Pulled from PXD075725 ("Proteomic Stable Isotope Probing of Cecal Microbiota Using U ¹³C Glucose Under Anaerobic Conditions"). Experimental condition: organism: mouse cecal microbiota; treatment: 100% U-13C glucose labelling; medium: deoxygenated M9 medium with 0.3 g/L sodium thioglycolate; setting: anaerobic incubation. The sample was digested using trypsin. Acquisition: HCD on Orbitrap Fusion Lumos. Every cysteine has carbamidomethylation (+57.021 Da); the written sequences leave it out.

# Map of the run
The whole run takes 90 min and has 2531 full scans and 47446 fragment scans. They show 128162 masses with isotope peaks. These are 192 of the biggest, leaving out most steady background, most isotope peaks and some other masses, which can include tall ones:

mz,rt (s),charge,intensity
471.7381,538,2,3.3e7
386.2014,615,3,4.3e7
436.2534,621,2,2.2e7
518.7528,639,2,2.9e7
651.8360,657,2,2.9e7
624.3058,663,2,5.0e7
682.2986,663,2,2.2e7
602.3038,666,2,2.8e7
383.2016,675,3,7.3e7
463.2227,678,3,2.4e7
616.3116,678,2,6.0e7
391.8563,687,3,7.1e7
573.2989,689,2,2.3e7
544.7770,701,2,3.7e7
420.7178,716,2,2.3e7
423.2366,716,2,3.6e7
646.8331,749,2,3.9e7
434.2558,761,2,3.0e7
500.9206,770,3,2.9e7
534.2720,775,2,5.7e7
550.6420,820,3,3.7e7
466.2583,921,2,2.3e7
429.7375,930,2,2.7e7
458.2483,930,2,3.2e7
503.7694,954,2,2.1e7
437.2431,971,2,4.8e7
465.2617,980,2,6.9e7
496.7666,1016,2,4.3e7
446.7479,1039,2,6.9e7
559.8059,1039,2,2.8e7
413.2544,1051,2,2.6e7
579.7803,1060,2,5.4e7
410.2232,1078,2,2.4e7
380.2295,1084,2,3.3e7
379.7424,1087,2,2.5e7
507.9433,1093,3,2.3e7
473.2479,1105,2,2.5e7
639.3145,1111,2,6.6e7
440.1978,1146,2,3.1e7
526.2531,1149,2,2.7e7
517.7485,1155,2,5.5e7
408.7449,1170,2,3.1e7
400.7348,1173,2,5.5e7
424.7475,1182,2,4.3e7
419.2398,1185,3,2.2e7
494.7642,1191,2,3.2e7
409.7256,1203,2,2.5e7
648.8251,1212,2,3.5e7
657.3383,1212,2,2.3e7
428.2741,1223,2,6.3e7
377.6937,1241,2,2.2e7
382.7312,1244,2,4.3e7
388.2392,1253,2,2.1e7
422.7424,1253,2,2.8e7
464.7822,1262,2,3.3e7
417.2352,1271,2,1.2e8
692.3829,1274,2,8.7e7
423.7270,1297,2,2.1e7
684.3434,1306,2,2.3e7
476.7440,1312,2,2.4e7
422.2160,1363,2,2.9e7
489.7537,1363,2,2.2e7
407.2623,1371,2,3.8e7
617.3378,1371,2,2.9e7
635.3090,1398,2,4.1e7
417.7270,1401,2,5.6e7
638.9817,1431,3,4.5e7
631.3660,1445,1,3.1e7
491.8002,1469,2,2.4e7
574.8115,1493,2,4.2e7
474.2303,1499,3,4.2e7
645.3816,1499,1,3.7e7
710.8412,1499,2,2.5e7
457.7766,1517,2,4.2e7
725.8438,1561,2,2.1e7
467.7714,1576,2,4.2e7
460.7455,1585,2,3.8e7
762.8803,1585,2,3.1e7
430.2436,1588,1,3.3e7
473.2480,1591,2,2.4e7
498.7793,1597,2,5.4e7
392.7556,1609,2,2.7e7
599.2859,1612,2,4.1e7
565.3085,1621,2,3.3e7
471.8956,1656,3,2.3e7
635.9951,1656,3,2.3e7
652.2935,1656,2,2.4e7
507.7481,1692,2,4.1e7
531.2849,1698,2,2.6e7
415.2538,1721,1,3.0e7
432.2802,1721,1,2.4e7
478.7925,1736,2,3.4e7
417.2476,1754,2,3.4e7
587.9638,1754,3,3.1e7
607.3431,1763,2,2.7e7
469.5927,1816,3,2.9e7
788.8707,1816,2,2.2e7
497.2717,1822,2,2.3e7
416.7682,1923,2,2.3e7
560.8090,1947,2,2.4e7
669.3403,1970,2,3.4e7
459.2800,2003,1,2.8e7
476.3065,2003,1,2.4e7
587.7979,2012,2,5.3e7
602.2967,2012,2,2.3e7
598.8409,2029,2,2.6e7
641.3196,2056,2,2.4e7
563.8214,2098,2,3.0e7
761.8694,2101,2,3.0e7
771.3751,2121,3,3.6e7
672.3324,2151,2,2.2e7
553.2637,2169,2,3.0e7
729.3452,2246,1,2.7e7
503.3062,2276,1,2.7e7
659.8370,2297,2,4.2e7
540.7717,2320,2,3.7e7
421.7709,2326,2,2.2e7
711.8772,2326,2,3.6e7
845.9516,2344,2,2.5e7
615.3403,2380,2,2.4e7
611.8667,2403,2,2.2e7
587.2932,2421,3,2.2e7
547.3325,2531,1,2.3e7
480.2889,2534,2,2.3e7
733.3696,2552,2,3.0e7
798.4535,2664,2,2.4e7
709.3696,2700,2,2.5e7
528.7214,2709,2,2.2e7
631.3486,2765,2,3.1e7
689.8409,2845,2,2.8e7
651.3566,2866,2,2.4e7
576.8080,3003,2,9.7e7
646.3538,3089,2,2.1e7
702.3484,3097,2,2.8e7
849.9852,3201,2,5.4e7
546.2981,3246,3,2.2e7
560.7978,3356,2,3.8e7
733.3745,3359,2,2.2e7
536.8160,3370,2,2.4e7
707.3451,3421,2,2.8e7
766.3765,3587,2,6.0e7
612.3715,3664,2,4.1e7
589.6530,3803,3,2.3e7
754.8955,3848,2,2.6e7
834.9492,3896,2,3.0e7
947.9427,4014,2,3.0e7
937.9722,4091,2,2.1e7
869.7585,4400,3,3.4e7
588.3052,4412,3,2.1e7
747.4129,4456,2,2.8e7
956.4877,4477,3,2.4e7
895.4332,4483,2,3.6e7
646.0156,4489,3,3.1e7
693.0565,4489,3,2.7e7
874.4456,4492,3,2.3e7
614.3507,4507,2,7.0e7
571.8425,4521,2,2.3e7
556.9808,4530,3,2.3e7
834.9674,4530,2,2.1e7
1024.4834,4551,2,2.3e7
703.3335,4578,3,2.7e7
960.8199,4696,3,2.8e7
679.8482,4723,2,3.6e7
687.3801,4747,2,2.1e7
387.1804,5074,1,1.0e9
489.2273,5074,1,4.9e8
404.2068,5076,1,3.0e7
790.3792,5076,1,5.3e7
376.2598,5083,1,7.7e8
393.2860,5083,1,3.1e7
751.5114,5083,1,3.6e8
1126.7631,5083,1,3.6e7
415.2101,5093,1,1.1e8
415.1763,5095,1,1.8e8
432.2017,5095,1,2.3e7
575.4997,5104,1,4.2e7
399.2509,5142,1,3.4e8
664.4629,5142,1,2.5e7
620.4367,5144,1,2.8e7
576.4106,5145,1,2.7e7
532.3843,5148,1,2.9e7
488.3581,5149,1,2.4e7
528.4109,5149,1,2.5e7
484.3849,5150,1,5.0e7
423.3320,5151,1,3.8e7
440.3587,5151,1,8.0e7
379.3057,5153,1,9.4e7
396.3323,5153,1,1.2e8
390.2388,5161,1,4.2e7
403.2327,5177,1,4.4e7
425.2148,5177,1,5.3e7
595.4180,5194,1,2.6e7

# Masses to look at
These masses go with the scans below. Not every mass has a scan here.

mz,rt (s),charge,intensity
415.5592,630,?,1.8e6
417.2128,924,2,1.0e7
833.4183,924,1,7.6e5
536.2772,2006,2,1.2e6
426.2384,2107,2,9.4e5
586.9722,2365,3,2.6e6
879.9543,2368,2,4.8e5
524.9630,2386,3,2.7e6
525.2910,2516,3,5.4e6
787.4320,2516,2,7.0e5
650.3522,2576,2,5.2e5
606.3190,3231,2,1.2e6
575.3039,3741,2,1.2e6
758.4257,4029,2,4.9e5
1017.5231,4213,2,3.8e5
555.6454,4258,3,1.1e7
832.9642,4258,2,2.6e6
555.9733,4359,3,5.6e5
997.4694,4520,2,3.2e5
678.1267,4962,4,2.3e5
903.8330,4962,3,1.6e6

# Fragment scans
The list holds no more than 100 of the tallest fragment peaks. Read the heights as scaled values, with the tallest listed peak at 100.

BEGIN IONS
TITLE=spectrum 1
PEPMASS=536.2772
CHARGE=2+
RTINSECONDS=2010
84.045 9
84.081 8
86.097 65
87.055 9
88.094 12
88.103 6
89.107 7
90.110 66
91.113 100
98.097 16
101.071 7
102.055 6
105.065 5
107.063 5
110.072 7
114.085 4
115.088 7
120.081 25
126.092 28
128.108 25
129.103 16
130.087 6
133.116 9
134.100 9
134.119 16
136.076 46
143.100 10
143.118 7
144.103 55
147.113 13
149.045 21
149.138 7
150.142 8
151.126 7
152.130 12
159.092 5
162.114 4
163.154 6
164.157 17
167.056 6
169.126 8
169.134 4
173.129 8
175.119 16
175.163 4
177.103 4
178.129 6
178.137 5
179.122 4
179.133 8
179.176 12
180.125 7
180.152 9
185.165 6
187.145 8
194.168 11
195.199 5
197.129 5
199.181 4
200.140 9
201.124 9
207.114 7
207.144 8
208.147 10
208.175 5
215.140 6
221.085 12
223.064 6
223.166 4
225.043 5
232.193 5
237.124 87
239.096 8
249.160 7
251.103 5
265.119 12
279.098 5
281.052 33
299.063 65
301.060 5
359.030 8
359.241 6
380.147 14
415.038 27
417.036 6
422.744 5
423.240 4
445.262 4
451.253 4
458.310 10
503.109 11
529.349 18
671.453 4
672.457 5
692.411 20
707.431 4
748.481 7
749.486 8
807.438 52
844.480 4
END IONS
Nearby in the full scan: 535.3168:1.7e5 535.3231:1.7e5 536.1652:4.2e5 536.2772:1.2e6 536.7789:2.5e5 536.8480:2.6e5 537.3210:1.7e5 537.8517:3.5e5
Matched peaks:
- y1+ +R, 175.12
- y3+ +AL, 359.24
- y4+ +V, 458.31
- y5+ +A, 529.35
- y6+ +Y, 692.41
- y7+ +D, 807.44
- b2+ +TY, 265.12
- b3+ +D, 380.15
- a2+, 237.12
- L/I immonium, 86.10
- Y immonium, 136.08
Match: TYDYAVALR 80% or TYDYAVAIR 20%
The sequence fits with Ile and with Leu.

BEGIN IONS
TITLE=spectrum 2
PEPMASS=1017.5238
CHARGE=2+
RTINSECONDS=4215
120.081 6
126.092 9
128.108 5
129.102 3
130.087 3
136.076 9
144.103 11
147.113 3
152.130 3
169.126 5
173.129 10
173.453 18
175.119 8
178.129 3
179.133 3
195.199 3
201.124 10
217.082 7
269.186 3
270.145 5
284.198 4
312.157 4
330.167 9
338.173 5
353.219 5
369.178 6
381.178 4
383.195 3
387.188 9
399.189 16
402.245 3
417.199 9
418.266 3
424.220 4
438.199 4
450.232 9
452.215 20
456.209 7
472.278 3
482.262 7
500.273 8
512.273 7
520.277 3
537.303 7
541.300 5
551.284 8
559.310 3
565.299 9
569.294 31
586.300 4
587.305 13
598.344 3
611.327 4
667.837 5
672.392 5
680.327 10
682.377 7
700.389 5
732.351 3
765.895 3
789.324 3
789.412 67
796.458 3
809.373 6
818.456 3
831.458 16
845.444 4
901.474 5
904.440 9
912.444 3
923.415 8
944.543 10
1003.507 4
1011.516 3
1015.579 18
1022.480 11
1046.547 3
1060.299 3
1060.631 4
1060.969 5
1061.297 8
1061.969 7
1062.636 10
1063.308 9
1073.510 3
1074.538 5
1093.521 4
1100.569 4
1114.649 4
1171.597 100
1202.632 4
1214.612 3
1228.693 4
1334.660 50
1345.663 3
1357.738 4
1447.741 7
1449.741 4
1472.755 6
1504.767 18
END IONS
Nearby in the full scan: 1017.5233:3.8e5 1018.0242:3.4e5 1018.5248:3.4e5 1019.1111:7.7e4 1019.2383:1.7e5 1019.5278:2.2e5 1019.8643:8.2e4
Matched peaks:
- y1+ +R, 175.12
- y4+ +STS, 450.23
- y7+ +PLE, 789.41
- y8+ +D, 904.44
- y9+ +V, 1003.51
- y10+ +A, 1074.54
- y11+ +P, 1171.60
- y11++, 586.30
- y12+ +Y, 1334.66
- y12++, 667.84
- y13+ +I, 1447.74
- y14+ +G, 1504.77
- b3+ +Q[Deamidated]IS, 330.17
- b4+ +S, 417.20
- b6+ +LG, 587.31
- b7+ +I, 700.39
- b3-H2O+, 312.16
- b4-H2O+, 399.19
- b5-H2O+, 512.27
- b6-H2O+, 569.29
- b7-H2O+, 682.38
- b8-H2O+, 845.44
- a6+, 559.31
- a7+, 672.39
- internal IS-CO, 173.13
- internal IS, 201.12
- internal ES, 217.08
- internal LGI, 284.20
- internal PAVD, 383.20
- Y immonium, 136.08
Match: Q[Deamidated]ISSLGIYPAVDPLESTSR 99%

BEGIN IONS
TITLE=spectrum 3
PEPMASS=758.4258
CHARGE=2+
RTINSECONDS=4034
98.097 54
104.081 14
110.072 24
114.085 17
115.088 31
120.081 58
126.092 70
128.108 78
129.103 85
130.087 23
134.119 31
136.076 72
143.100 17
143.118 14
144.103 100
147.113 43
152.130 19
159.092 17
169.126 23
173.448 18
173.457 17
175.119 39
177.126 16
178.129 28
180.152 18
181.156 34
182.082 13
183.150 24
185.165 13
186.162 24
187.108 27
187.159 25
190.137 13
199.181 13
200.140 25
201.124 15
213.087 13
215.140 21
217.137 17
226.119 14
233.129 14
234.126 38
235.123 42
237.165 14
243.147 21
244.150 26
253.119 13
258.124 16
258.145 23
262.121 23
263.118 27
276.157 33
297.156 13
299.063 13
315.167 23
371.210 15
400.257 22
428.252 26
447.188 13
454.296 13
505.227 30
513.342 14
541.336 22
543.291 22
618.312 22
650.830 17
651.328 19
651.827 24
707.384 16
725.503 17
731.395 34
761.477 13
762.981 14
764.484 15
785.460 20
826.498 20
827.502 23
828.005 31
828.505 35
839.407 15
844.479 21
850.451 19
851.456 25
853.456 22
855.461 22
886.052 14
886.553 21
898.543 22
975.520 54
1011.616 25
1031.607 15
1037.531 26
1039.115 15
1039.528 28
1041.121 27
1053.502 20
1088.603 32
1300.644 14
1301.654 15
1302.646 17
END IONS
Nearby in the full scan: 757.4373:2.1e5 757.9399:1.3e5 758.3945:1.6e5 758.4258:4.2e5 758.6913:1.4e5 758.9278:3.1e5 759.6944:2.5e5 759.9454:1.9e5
Matched peaks: -
Match: unknown

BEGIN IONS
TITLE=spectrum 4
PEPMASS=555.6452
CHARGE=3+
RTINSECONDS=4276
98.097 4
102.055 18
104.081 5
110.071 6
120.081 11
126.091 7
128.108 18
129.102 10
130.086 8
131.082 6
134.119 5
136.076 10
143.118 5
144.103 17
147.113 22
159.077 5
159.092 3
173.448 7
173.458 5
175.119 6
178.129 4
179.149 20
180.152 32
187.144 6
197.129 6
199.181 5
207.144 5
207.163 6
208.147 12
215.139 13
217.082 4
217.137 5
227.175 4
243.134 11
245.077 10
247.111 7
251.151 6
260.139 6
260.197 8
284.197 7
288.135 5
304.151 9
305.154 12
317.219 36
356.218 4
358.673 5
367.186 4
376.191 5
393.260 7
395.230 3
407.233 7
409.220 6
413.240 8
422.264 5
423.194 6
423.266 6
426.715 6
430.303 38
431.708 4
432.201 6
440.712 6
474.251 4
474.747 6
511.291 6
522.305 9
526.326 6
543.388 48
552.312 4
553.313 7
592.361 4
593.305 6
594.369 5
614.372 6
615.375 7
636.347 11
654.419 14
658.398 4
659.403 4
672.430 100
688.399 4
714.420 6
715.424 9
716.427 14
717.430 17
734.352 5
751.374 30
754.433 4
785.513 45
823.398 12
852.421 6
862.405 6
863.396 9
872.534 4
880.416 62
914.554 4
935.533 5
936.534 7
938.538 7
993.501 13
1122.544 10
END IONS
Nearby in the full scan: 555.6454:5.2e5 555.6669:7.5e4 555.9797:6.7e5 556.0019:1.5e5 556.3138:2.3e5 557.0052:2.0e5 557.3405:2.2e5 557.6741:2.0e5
Matched peaks:
- y1+ +K, 147.11
- y2+ +I, 260.20
- y3+ +G, 317.22
- y4+ +L, 430.30
- y5+ +I, 543.39
- y6+ +E, 672.43
- y7+ +L, 785.51
- y7++, 393.26
- y8+ +E, 914.55
- b2+ +GT, 159.08
- b4+ +LH, 409.22
- b5+ +L, 522.31
- b6+ +N, 636.35
- b7+ +D, 751.37
- b7++, 376.19
- b8+ +E, 880.42
- b8++, 440.71
- b9+ +L, 993.50
- b10+ +E, 1122.54
- y1-H2O+, 129.10
- y1-NH3+, 130.09
- y4-NH3++, 207.14
- y6-H2O+, 654.42
- b7-NH3+, 734.35
- b7-H2O++, 367.19
- b8-H2O+, 862.41
- b8-NH3+, 863.40
- b8-H2O++, 431.71
- b8-NH3++, 432.20
- a2+, 131.08
- a8+, 852.42
- internal TL-CO, 187.14
- internal TL-H2O, 197.13
- internal IL-CO, 199.18
- internal TL, 215.14
- internal DE-CO, 217.08
- internal IL, 227.18
- internal EL, 243.13
- internal DE, 245.08
- internal LH, 251.15
- internal ILG, 284.20
- internal LEI, 356.22
- internal EILG, 413.24
- E immonium, 102.06
- H immonium, 110.07
Match: GTLHLNDELEILGIK 99%

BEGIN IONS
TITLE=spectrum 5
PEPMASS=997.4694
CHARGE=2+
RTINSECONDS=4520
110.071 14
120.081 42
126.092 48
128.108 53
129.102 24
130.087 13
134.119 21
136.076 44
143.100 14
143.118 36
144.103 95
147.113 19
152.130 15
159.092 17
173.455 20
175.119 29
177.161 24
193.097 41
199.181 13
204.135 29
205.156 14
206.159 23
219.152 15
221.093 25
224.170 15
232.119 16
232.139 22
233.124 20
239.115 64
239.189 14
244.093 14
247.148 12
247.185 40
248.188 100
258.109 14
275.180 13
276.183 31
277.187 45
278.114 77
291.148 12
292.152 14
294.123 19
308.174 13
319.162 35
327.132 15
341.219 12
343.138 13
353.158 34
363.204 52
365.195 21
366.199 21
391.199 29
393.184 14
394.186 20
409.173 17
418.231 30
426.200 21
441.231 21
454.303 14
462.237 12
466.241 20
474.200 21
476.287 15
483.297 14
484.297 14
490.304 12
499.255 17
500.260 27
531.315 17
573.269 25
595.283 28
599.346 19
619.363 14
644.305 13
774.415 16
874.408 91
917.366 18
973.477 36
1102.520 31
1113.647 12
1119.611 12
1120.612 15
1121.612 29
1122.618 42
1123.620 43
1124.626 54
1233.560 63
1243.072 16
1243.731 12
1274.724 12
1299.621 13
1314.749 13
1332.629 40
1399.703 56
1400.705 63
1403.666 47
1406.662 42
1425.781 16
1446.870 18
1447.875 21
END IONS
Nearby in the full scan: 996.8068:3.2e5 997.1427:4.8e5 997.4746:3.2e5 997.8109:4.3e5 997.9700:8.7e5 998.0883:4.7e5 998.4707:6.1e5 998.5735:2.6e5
Matched peaks:
- y1+ +R, 175.12
- y7+, 874.41
- y8+ +V, 973.48
- y9+ +E, 1102.52
- y10+ +M, 1233.56
- y11+ +V, 1332.63
- b3+ +GAE, 258.11
- b13+, 1403.67
- b5-H2O+, 474.20
- b6-H2O+, 573.27
- b7-H2O+, 644.31
- F immonium, 120.08
- W immonium, 159.09
Match: GAEFSVAVMEVPWEEASR 99%

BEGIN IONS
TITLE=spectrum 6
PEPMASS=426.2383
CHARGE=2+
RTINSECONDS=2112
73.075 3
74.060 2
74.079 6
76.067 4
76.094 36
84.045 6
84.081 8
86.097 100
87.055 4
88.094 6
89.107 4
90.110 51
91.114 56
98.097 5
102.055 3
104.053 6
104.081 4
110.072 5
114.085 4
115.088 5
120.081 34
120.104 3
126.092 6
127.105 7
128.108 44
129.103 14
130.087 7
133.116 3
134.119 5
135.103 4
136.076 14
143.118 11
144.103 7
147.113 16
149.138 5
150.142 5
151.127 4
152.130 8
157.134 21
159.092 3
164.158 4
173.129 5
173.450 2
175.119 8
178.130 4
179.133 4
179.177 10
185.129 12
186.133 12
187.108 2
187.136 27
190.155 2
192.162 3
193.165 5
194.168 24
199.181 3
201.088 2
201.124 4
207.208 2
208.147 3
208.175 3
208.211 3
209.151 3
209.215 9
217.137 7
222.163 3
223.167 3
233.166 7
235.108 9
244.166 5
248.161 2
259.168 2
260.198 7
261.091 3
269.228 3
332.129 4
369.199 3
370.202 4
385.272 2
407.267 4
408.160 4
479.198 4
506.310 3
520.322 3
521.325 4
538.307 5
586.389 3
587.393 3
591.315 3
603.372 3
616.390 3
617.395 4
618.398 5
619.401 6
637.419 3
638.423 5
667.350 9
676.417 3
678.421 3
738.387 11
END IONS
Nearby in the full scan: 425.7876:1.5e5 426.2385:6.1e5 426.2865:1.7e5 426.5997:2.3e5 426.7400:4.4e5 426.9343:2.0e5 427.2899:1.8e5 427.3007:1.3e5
Matched peaks:
- y1+ +K, 147.11
- y2+ +I, 260.20
- y3+ +F, 407.27
- y4+ +M, 538.31
- y5+ +E, 667.35
- y6+ +A, 738.39
- b2+ +LA, 185.13
- y1-H2O+, 129.10
- y1-NH3+, 130.09
- a2+, 157.13
- internal AEM, 332.13
- internal EMF, 408.16
- internal AEMF, 479.20
- E-H2O immonium, 84.05
- K-NH3 immonium, 84.08
- L/I immonium, 86.10
- E immonium, 102.06
- M immonium, 104.05
- F immonium, 120.08
Match: LAEMFIK 99%

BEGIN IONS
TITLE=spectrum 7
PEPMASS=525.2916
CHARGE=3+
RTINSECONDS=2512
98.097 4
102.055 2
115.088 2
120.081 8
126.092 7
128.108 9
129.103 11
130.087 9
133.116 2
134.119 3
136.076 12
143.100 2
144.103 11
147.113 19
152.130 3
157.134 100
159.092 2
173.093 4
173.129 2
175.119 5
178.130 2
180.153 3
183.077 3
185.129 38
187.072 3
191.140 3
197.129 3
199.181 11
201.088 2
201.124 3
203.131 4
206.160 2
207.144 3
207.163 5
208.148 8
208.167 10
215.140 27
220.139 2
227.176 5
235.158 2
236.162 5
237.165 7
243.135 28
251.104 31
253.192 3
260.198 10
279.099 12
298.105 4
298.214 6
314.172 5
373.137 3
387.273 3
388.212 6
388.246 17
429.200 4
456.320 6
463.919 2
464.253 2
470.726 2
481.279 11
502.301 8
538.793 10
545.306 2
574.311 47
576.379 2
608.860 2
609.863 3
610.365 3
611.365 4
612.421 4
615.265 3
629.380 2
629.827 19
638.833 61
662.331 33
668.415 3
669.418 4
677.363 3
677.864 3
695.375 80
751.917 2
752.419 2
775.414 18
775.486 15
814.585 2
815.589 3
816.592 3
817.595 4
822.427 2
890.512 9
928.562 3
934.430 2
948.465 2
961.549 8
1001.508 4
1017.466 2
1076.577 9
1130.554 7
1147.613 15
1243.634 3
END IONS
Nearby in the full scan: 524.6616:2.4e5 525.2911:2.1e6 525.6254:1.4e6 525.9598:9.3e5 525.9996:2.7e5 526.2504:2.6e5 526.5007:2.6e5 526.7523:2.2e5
Matched peaks:
- y1+ +K, 147.11
- y2+ +L, 260.20
- y4+ +PV, 456.32
- y5+ +R, 612.42
- y6+ +Y, 775.49
- y6++, 388.25
- y7+ +D, 890.51
- y8+ +A, 961.55
- y8++, 481.28
- y9+ +D, 1076.58
- y9++, 538.79
- y10+ +A, 1147.61
- y10++, 574.31
- y11++ +Q[Deamidated], 638.83
- y12++ +L, 695.38
- y12+++, 463.92
- y13++ +L, 751.92
- b2+ +AL, 185.13
- b3+ +L, 298.21
- y1-H2O+, 129.10
- y1-NH3+, 130.09
- y11-H2O++, 629.83
- a2+, 157.13
- internal Q[Deamidated]A-CO, 173.09
- internal AD, 187.07
- internal PV, 197.13
- internal LL-CO, 199.18
- internal Q[Deamidated]A, 201.09
- internal LQ[Deamidated]-CO, 215.14
- internal LL, 227.18
- internal LQ[Deamidated], 243.14
- internal DY-CO, 251.10
- internal DY, 279.10
- internal LQ[Deamidated]A, 314.17
- internal ADAD, 373.14
- internal LQ[Deamidated]AD, 429.20
- Y immonium, 136.08
- y12+++ 13C, 464.25
- y13++ 13C, 752.42
Match: ALLQ[Deamidated]ADADYRPVLK 99%

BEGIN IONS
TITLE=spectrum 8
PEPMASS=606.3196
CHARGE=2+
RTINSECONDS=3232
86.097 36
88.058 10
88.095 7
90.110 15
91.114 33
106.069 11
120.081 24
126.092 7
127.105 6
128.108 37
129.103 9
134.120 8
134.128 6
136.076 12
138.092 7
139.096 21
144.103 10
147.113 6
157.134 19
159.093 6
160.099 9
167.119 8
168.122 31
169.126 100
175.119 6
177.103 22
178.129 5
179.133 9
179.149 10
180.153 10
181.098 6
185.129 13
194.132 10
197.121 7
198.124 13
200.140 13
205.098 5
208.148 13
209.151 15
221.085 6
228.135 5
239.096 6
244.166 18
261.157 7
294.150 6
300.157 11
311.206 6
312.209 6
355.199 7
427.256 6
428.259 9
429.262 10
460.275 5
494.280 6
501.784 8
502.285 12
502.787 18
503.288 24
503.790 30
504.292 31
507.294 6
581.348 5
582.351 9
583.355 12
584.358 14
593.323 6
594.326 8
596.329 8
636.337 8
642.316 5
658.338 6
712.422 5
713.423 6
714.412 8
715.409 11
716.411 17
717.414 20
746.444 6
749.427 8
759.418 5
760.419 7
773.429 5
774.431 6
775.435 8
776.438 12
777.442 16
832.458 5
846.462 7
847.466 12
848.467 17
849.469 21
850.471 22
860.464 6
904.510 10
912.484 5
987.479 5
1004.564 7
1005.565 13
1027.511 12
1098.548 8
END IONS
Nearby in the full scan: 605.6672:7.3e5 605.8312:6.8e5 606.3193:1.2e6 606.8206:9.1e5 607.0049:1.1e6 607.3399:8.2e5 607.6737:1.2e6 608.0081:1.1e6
Matched peaks:
- y1+ +K, 147.11
- y2+ +N, 261.16
- y4+ +FV, 507.29
- y5+ +E, 636.34
- y6+ +L, 749.43
- y7+ +Y, 912.48
- y8+ +D, 1027.51
- y9+ +A, 1098.55
- b2+ +IA, 185.13
- b3+ +D, 300.16
- y1-H2O+, 129.10
- b2-H2O+, 167.12
- a2+, 157.13
- L/I immonium, 86.10
- F immonium, 120.08
- Y immonium, 136.08
Match: IADYLEFVNK 99%

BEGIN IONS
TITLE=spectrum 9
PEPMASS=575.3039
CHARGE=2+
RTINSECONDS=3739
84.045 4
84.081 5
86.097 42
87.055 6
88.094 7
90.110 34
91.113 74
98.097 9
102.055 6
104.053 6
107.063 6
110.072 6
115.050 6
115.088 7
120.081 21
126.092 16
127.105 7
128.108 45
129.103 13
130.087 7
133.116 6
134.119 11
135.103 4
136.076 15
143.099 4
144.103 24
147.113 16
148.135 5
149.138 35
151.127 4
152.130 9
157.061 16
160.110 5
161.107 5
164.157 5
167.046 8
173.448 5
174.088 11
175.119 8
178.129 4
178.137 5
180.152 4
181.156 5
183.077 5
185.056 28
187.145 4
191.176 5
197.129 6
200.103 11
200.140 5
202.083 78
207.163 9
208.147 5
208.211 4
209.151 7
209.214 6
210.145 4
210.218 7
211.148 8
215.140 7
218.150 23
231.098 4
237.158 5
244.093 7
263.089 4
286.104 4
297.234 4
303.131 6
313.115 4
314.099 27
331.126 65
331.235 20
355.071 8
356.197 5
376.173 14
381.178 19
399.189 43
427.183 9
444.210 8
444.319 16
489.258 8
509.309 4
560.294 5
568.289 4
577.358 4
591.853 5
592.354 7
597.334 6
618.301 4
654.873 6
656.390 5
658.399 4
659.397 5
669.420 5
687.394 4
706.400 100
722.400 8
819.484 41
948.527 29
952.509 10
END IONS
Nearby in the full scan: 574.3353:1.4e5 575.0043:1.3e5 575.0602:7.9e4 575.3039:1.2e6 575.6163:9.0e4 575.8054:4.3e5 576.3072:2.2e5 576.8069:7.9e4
Matched peaks:
- y1+ +K, 147.11
- y2+ +A, 218.15
- y3+ +L, 331.24
- y4+ +L, 444.32
- y6+ +MM, 706.40
- y7+ +I, 819.48
- y8+ +E, 948.53
- b2+ +SN, 202.08
- b3+ +E, 331.13
- b4+ +I, 444.21
- y1-H2O+, 129.10
- y1-NH3+, 130.09
- y2-H2O+, 200.14
- b2-NH3+, 185.06
- b3-H2O+, 313.12
- b3-NH3+, 314.10
- b4-NH3+, 427.18
- a2+, 174.09
- a3+, 303.13
- internal NE, 244.09
- internal MM, 263.09
- internal IMM, 376.17
- internal IMML, 489.26
- E-H2O immonium, 84.05
- K-NH3 immonium, 84.08
- L/I immonium, 86.10
- N immonium, 87.06
- E immonium, 102.06
- M immonium, 104.05
Match: SNEIMMLLAK 98%

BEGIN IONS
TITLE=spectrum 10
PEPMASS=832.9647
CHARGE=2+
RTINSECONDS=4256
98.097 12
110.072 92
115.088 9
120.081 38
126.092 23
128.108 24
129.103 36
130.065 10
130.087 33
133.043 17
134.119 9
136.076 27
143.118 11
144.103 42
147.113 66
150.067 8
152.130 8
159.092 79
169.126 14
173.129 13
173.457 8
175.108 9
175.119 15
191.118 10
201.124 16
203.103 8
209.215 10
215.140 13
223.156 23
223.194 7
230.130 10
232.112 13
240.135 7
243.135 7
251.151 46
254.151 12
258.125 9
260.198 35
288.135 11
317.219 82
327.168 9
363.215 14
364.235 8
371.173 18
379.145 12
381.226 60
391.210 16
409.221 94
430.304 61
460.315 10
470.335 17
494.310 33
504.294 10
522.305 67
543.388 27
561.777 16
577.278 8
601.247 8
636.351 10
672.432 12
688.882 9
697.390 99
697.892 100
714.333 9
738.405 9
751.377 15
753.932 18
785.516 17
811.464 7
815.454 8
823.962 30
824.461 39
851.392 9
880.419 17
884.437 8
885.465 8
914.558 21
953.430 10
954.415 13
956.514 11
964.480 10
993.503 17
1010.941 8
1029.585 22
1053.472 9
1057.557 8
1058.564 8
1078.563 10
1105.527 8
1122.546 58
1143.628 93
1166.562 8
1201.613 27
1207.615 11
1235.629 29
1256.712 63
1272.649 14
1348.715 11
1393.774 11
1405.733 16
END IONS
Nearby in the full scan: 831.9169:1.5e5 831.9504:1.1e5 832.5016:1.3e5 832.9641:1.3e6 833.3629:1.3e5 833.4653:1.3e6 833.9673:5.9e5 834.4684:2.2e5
The same neutral mass as scan 4, in a different charge state and at about the same time. The peaks in common include scan 4's y1+, y2+, y3+, y4+, y5+, y6+, y7+ and y8+.
Matched peaks:
- y1+ +K, 147.11
- y2+ +I, 260.20
- y3+ +G, 317.22
- y4+ +L, 430.30
- y5+ +I, 543.39
- y6+ +E, 672.43
- y7+ +L, 785.52
- y8+ +E, 914.56
- y9+ +D, 1029.59
- y10+ +N, 1143.63
- y11+ +L, 1256.71
- y12+ +H, 1393.77
- y12++, 697.39
- y13++ +L, 753.93
- b4+, 409.22
- b5+ +L, 522.31
- b6+ +N, 636.35
- b7+ +D, 751.38
- b8+ +E, 880.42
- b9+ +L, 993.50
- b10+ +E, 1122.55
- b10++, 561.78
- b11+ +I, 1235.63
- b12+ +L, 1348.72
- b13+ +G, 1405.73
- y1-H2O+, 129.10
- y1-NH3+, 130.09
- y12-NH3++, 688.88
- b3-H2O+, 254.15
- b4-H2O+, 391.21
- b5-H2O+, 504.29
- b10-NH3+, 1105.53
- a4+, 381.23
- a5+, 494.31
- parent-H2O++, 823.96
- parent-NH3++, 824.46
- internal TL, 215.14
- internal LH-CO, 223.16
- internal EL, 243.14
- internal LH, 251.15
- internal LHL, 364.24
- H immonium, 110.07
- y12++ 13C, 697.89
Match: GTLHLNDELEILGIK 99%

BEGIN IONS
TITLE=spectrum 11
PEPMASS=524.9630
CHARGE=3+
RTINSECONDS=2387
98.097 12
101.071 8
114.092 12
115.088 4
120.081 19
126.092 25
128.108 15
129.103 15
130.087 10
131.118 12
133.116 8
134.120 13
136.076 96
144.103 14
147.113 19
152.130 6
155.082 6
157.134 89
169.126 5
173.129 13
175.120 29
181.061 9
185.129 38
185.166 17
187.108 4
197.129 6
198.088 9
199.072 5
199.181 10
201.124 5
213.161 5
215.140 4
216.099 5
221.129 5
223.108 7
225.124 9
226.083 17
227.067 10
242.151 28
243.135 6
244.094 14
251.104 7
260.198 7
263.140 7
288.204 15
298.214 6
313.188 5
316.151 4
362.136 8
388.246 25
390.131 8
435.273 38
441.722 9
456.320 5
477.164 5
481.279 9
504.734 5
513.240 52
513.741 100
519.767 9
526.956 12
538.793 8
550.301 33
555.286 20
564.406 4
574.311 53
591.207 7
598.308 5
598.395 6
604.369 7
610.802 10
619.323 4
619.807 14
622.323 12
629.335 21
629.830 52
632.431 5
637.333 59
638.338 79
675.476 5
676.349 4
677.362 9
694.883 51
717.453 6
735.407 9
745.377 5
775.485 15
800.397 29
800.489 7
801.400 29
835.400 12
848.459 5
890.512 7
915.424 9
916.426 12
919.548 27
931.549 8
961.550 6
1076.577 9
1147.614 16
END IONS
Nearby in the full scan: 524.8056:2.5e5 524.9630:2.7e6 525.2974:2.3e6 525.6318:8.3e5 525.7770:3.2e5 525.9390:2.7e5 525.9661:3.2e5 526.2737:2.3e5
Against scan 7, this peptide measures about 0.99 Da lighter. The peaks in common include that scan's y6++, y7+, y8+, y8++, y9+, y9++, y10+ and y10++. Shifted by that mass, divided by the ion's charge: that scan's y11++ to 638.34, y12++ to 694.88.
Matched peaks:
- y1+ +K, 147.11
- y2+ +L, 260.20
- y4+ +PV, 456.32
- y6+ +YR, 775.49
- y6++, 388.25
- y7+ +D, 890.51
- y8+ +A, 961.55
- y8++, 481.28
- y9+ +D, 1076.58
- y9++, 538.79
- y10+ +A, 1147.61
- y10++, 574.31
- y11++ +Q, 638.34
- y12++ +L, 694.88
- b2+ +AL, 185.13
- b3+ +L, 298.21
- y1-H2O+, 129.10
- y1-NH3+, 130.09
- y11-H2O++, 629.34
- y11-NH3++, 629.83
- a2+, 157.13
- internal LQA, 313.19
- Q immonium, 101.07
- Y immonium, 136.08
Match: ALLQADADYRPVLK 99%

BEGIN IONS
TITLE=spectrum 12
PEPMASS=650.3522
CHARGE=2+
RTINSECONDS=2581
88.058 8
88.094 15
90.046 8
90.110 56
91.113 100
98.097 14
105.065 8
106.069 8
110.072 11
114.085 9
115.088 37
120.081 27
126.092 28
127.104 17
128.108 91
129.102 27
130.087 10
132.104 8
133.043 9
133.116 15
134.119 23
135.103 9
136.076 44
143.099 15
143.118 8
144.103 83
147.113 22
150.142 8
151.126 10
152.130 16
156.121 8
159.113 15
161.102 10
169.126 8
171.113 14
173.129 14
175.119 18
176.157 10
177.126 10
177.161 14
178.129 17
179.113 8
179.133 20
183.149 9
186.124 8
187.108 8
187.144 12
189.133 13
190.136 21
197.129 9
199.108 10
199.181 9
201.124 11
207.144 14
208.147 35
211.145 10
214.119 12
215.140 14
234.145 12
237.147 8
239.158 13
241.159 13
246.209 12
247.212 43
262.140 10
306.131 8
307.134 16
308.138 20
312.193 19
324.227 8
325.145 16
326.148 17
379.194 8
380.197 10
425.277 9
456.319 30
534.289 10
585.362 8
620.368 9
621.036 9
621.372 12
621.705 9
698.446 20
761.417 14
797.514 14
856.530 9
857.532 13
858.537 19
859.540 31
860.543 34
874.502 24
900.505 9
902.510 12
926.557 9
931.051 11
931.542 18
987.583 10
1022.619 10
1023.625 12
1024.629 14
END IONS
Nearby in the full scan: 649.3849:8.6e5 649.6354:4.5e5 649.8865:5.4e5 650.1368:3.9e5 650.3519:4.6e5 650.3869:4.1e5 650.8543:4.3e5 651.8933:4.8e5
Matched peaks:
- y1+ +K, 147.11
- y4+ +PLV, 456.32
- y5+ +E, 585.36
- y6+ +L, 698.45
- y7+ +V, 797.51
- y8+ +E, 926.56
- b2+ +VN, 214.12
- y1-H2O+, 129.10
- y1-NH3+, 130.09
- a2+, 186.12
- C(cam) immonium, 133.04
Match: VNCEVLEPLVK 90%

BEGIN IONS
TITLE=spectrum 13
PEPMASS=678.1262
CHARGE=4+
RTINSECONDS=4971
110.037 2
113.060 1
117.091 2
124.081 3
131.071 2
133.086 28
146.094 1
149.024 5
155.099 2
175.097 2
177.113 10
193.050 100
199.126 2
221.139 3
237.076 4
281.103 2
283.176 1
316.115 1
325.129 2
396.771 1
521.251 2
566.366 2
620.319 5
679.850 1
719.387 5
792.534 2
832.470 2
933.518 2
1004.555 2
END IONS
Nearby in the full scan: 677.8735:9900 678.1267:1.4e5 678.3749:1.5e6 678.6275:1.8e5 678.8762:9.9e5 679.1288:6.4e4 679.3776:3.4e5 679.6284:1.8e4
Matched peaks:
- y4+, 521.25
- y5+ +V, 620.32
- y6+ +V, 719.39
- y7+ +L, 832.47
- y8+ +T, 933.52
- y9+ +A, 1004.56
- b6+, 566.37
- b8+ +II, 792.53
- b8++, 396.77
Match: AGKPLVIIAEDVEGEALATLVVNTMR 90%

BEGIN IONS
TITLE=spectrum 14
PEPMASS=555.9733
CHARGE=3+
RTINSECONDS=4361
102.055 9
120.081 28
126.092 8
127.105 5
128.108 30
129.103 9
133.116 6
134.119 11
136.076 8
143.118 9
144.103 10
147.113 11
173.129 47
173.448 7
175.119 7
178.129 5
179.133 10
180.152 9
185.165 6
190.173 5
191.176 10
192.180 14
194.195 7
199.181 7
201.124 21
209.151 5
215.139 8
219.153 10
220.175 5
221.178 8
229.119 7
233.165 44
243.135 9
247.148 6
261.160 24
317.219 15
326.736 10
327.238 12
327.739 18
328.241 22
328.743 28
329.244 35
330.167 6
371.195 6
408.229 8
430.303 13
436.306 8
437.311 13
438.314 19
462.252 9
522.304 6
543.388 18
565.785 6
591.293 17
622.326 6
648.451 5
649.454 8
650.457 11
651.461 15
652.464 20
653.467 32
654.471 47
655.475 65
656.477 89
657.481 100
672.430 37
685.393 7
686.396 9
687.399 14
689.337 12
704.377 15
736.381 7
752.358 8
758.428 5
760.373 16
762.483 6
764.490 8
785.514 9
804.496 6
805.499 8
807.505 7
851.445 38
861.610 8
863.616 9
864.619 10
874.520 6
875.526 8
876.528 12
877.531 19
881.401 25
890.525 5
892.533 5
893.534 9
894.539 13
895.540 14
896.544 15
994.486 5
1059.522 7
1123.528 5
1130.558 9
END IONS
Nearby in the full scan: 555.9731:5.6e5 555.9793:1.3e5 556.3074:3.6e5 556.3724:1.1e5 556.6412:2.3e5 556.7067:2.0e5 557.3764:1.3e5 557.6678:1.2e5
Compared with scan 10, this peptide measures about 0.98 Da heavier. Shared peaks include scan 10's b5+, y1+, y3+, y4+, y5+, y6+ and y7+. Moved by the same mass: that scan's b7+ to 752.36, b8+ to 881.40, b9+ to 994.49, b10+ to 1123.53.
Matched peaks:
- y1+ +K, 147.11
- y3+ +GI, 317.22
- y4+ +L, 430.30
- y5+ +I, 543.39
- y6+ +E, 672.43
- y7+ +L, 785.51
- b5+, 522.30
- b7+ +N[Deamidated]D, 752.36
- b8+ +E, 881.40
- b9+ +L, 994.49
- b10+ +E, 1123.53
- y1-H2O+, 129.10
- y8-H2O+, 896.54
- E immonium, 102.06
Match: GTLHLN[Deamidated]DELEILGIK 85%

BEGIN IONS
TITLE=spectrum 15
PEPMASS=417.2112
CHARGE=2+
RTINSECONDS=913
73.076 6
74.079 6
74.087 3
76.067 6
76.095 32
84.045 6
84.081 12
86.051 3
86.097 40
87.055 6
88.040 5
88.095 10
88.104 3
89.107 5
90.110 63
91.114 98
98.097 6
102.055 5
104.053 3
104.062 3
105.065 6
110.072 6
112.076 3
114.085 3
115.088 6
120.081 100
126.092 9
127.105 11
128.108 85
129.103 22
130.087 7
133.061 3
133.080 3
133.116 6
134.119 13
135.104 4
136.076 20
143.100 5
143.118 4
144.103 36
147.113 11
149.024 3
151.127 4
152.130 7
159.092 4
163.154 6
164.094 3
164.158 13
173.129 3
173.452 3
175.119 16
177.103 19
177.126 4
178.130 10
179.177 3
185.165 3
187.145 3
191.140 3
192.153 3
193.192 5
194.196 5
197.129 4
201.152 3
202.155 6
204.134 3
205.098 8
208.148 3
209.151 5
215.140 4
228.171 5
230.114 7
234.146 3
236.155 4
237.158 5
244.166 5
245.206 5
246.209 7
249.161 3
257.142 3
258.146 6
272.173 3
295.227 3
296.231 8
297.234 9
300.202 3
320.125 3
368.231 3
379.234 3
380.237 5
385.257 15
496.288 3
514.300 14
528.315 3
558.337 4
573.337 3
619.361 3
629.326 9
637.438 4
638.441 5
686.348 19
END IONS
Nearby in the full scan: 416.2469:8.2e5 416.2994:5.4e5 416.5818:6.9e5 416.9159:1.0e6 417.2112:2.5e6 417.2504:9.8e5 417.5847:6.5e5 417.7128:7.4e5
Matched peaks:
- y1+ +R, 175.12
- y3+ +PI, 385.26
- y4+ +E, 514.30
- y5+ +D, 629.33
- y6+ +G, 686.35
- b2+ +FG, 205.10
- b3+ +D, 320.13
- y3-NH3+, 368.23
- y4-H2O+, 496.29
- a2+, 177.10
- E-H2O immonium, 84.05
- L/I immonium, 86.10
- D immonium, 88.04
- E immonium, 102.06
- F immonium, 120.08
Match: FGDEPIR 95%

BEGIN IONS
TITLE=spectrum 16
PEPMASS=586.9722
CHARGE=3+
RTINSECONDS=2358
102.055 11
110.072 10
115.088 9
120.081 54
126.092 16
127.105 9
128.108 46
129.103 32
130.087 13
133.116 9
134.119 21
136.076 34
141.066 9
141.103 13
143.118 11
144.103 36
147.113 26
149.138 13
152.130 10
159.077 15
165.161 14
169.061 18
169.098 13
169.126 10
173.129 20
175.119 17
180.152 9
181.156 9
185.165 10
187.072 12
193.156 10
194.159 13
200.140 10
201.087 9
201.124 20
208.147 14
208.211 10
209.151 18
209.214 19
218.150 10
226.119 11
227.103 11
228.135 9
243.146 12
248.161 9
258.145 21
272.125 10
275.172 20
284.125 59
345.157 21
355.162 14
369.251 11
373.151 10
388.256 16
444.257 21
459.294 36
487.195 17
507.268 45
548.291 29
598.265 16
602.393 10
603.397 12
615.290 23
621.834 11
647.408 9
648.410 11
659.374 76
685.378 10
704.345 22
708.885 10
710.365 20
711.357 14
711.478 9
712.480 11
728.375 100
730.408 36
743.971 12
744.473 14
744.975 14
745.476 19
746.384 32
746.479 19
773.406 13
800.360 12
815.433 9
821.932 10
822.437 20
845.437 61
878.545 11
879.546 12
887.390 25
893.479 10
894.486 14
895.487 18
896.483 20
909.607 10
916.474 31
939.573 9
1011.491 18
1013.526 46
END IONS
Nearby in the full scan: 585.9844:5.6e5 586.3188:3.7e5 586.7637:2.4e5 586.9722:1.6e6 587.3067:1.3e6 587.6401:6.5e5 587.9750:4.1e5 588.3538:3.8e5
Matched peaks:
- y1+ +K, 147.11
- y2+ +Q, 275.17
- y3+ +I, 388.26
- y4+ +A, 459.29
- y6+ +AE, 659.37
- y7+ +A, 730.41
- y8+ +D, 845.44
- y9+ +A, 916.47
- y10+ +P, 1013.53
- y10++, 507.27
- y16++, 815.43
- b2+ +EG, 187.07
- b7+, 746.38
- y1-H2O+, 129.10
- y1-NH3+, 130.09
- y2-NH3+, 258.15
- b2-H2O+, 169.06
- b4-H2O+, 373.15
- b5-H2O+, 487.20
- b6-H2O+, 615.29
- b7-H2O+, 728.38
- b10-H2O+, 1011.49
- a1+, 102.06
- a2+, 159.08
- internal AAE, 272.13
- internal PAD, 284.13
- internal PADA, 355.16
- F immonium, 120.08
Match: EGGFNKLPADAAEAIQK 99%

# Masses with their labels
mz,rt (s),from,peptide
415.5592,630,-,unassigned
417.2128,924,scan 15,FGDEPIR
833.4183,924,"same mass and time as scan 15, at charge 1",FGDEPIR
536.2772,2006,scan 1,TYDYAVALR (I or L uncertain)
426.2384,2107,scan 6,LAEMFIK
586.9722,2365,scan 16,EGGFNKLPADAAEAIQK
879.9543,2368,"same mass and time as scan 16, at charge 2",EGGFNKLPADAAEAIQK
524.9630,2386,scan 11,ALLQADADYRPVLK
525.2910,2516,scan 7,ALLQ[Deamidated]ADADYRPVLK
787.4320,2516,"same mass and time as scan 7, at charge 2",ALLQ[Deamidated]ADADYRPVLK
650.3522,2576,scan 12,VNCEVLEPLVK
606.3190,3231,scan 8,IADYLEFVNK
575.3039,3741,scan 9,SNEIMMLLAK
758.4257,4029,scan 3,unassigned
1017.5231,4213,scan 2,Q[Deamidated]ISSLGIYPAVDPLESTSR
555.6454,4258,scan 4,GTLHLNDELEILGIK
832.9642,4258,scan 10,GTLHLNDELEILGIK
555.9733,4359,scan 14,GTLHLN[Deamidated]DELEILGIK
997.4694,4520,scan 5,GAEFSVAVMEVPWEEASR
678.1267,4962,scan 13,AGKPLVIIAEDVEGEALATLVVNTMR
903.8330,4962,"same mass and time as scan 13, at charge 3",AGKPLVIIAEDVEGEALATLVVNTMR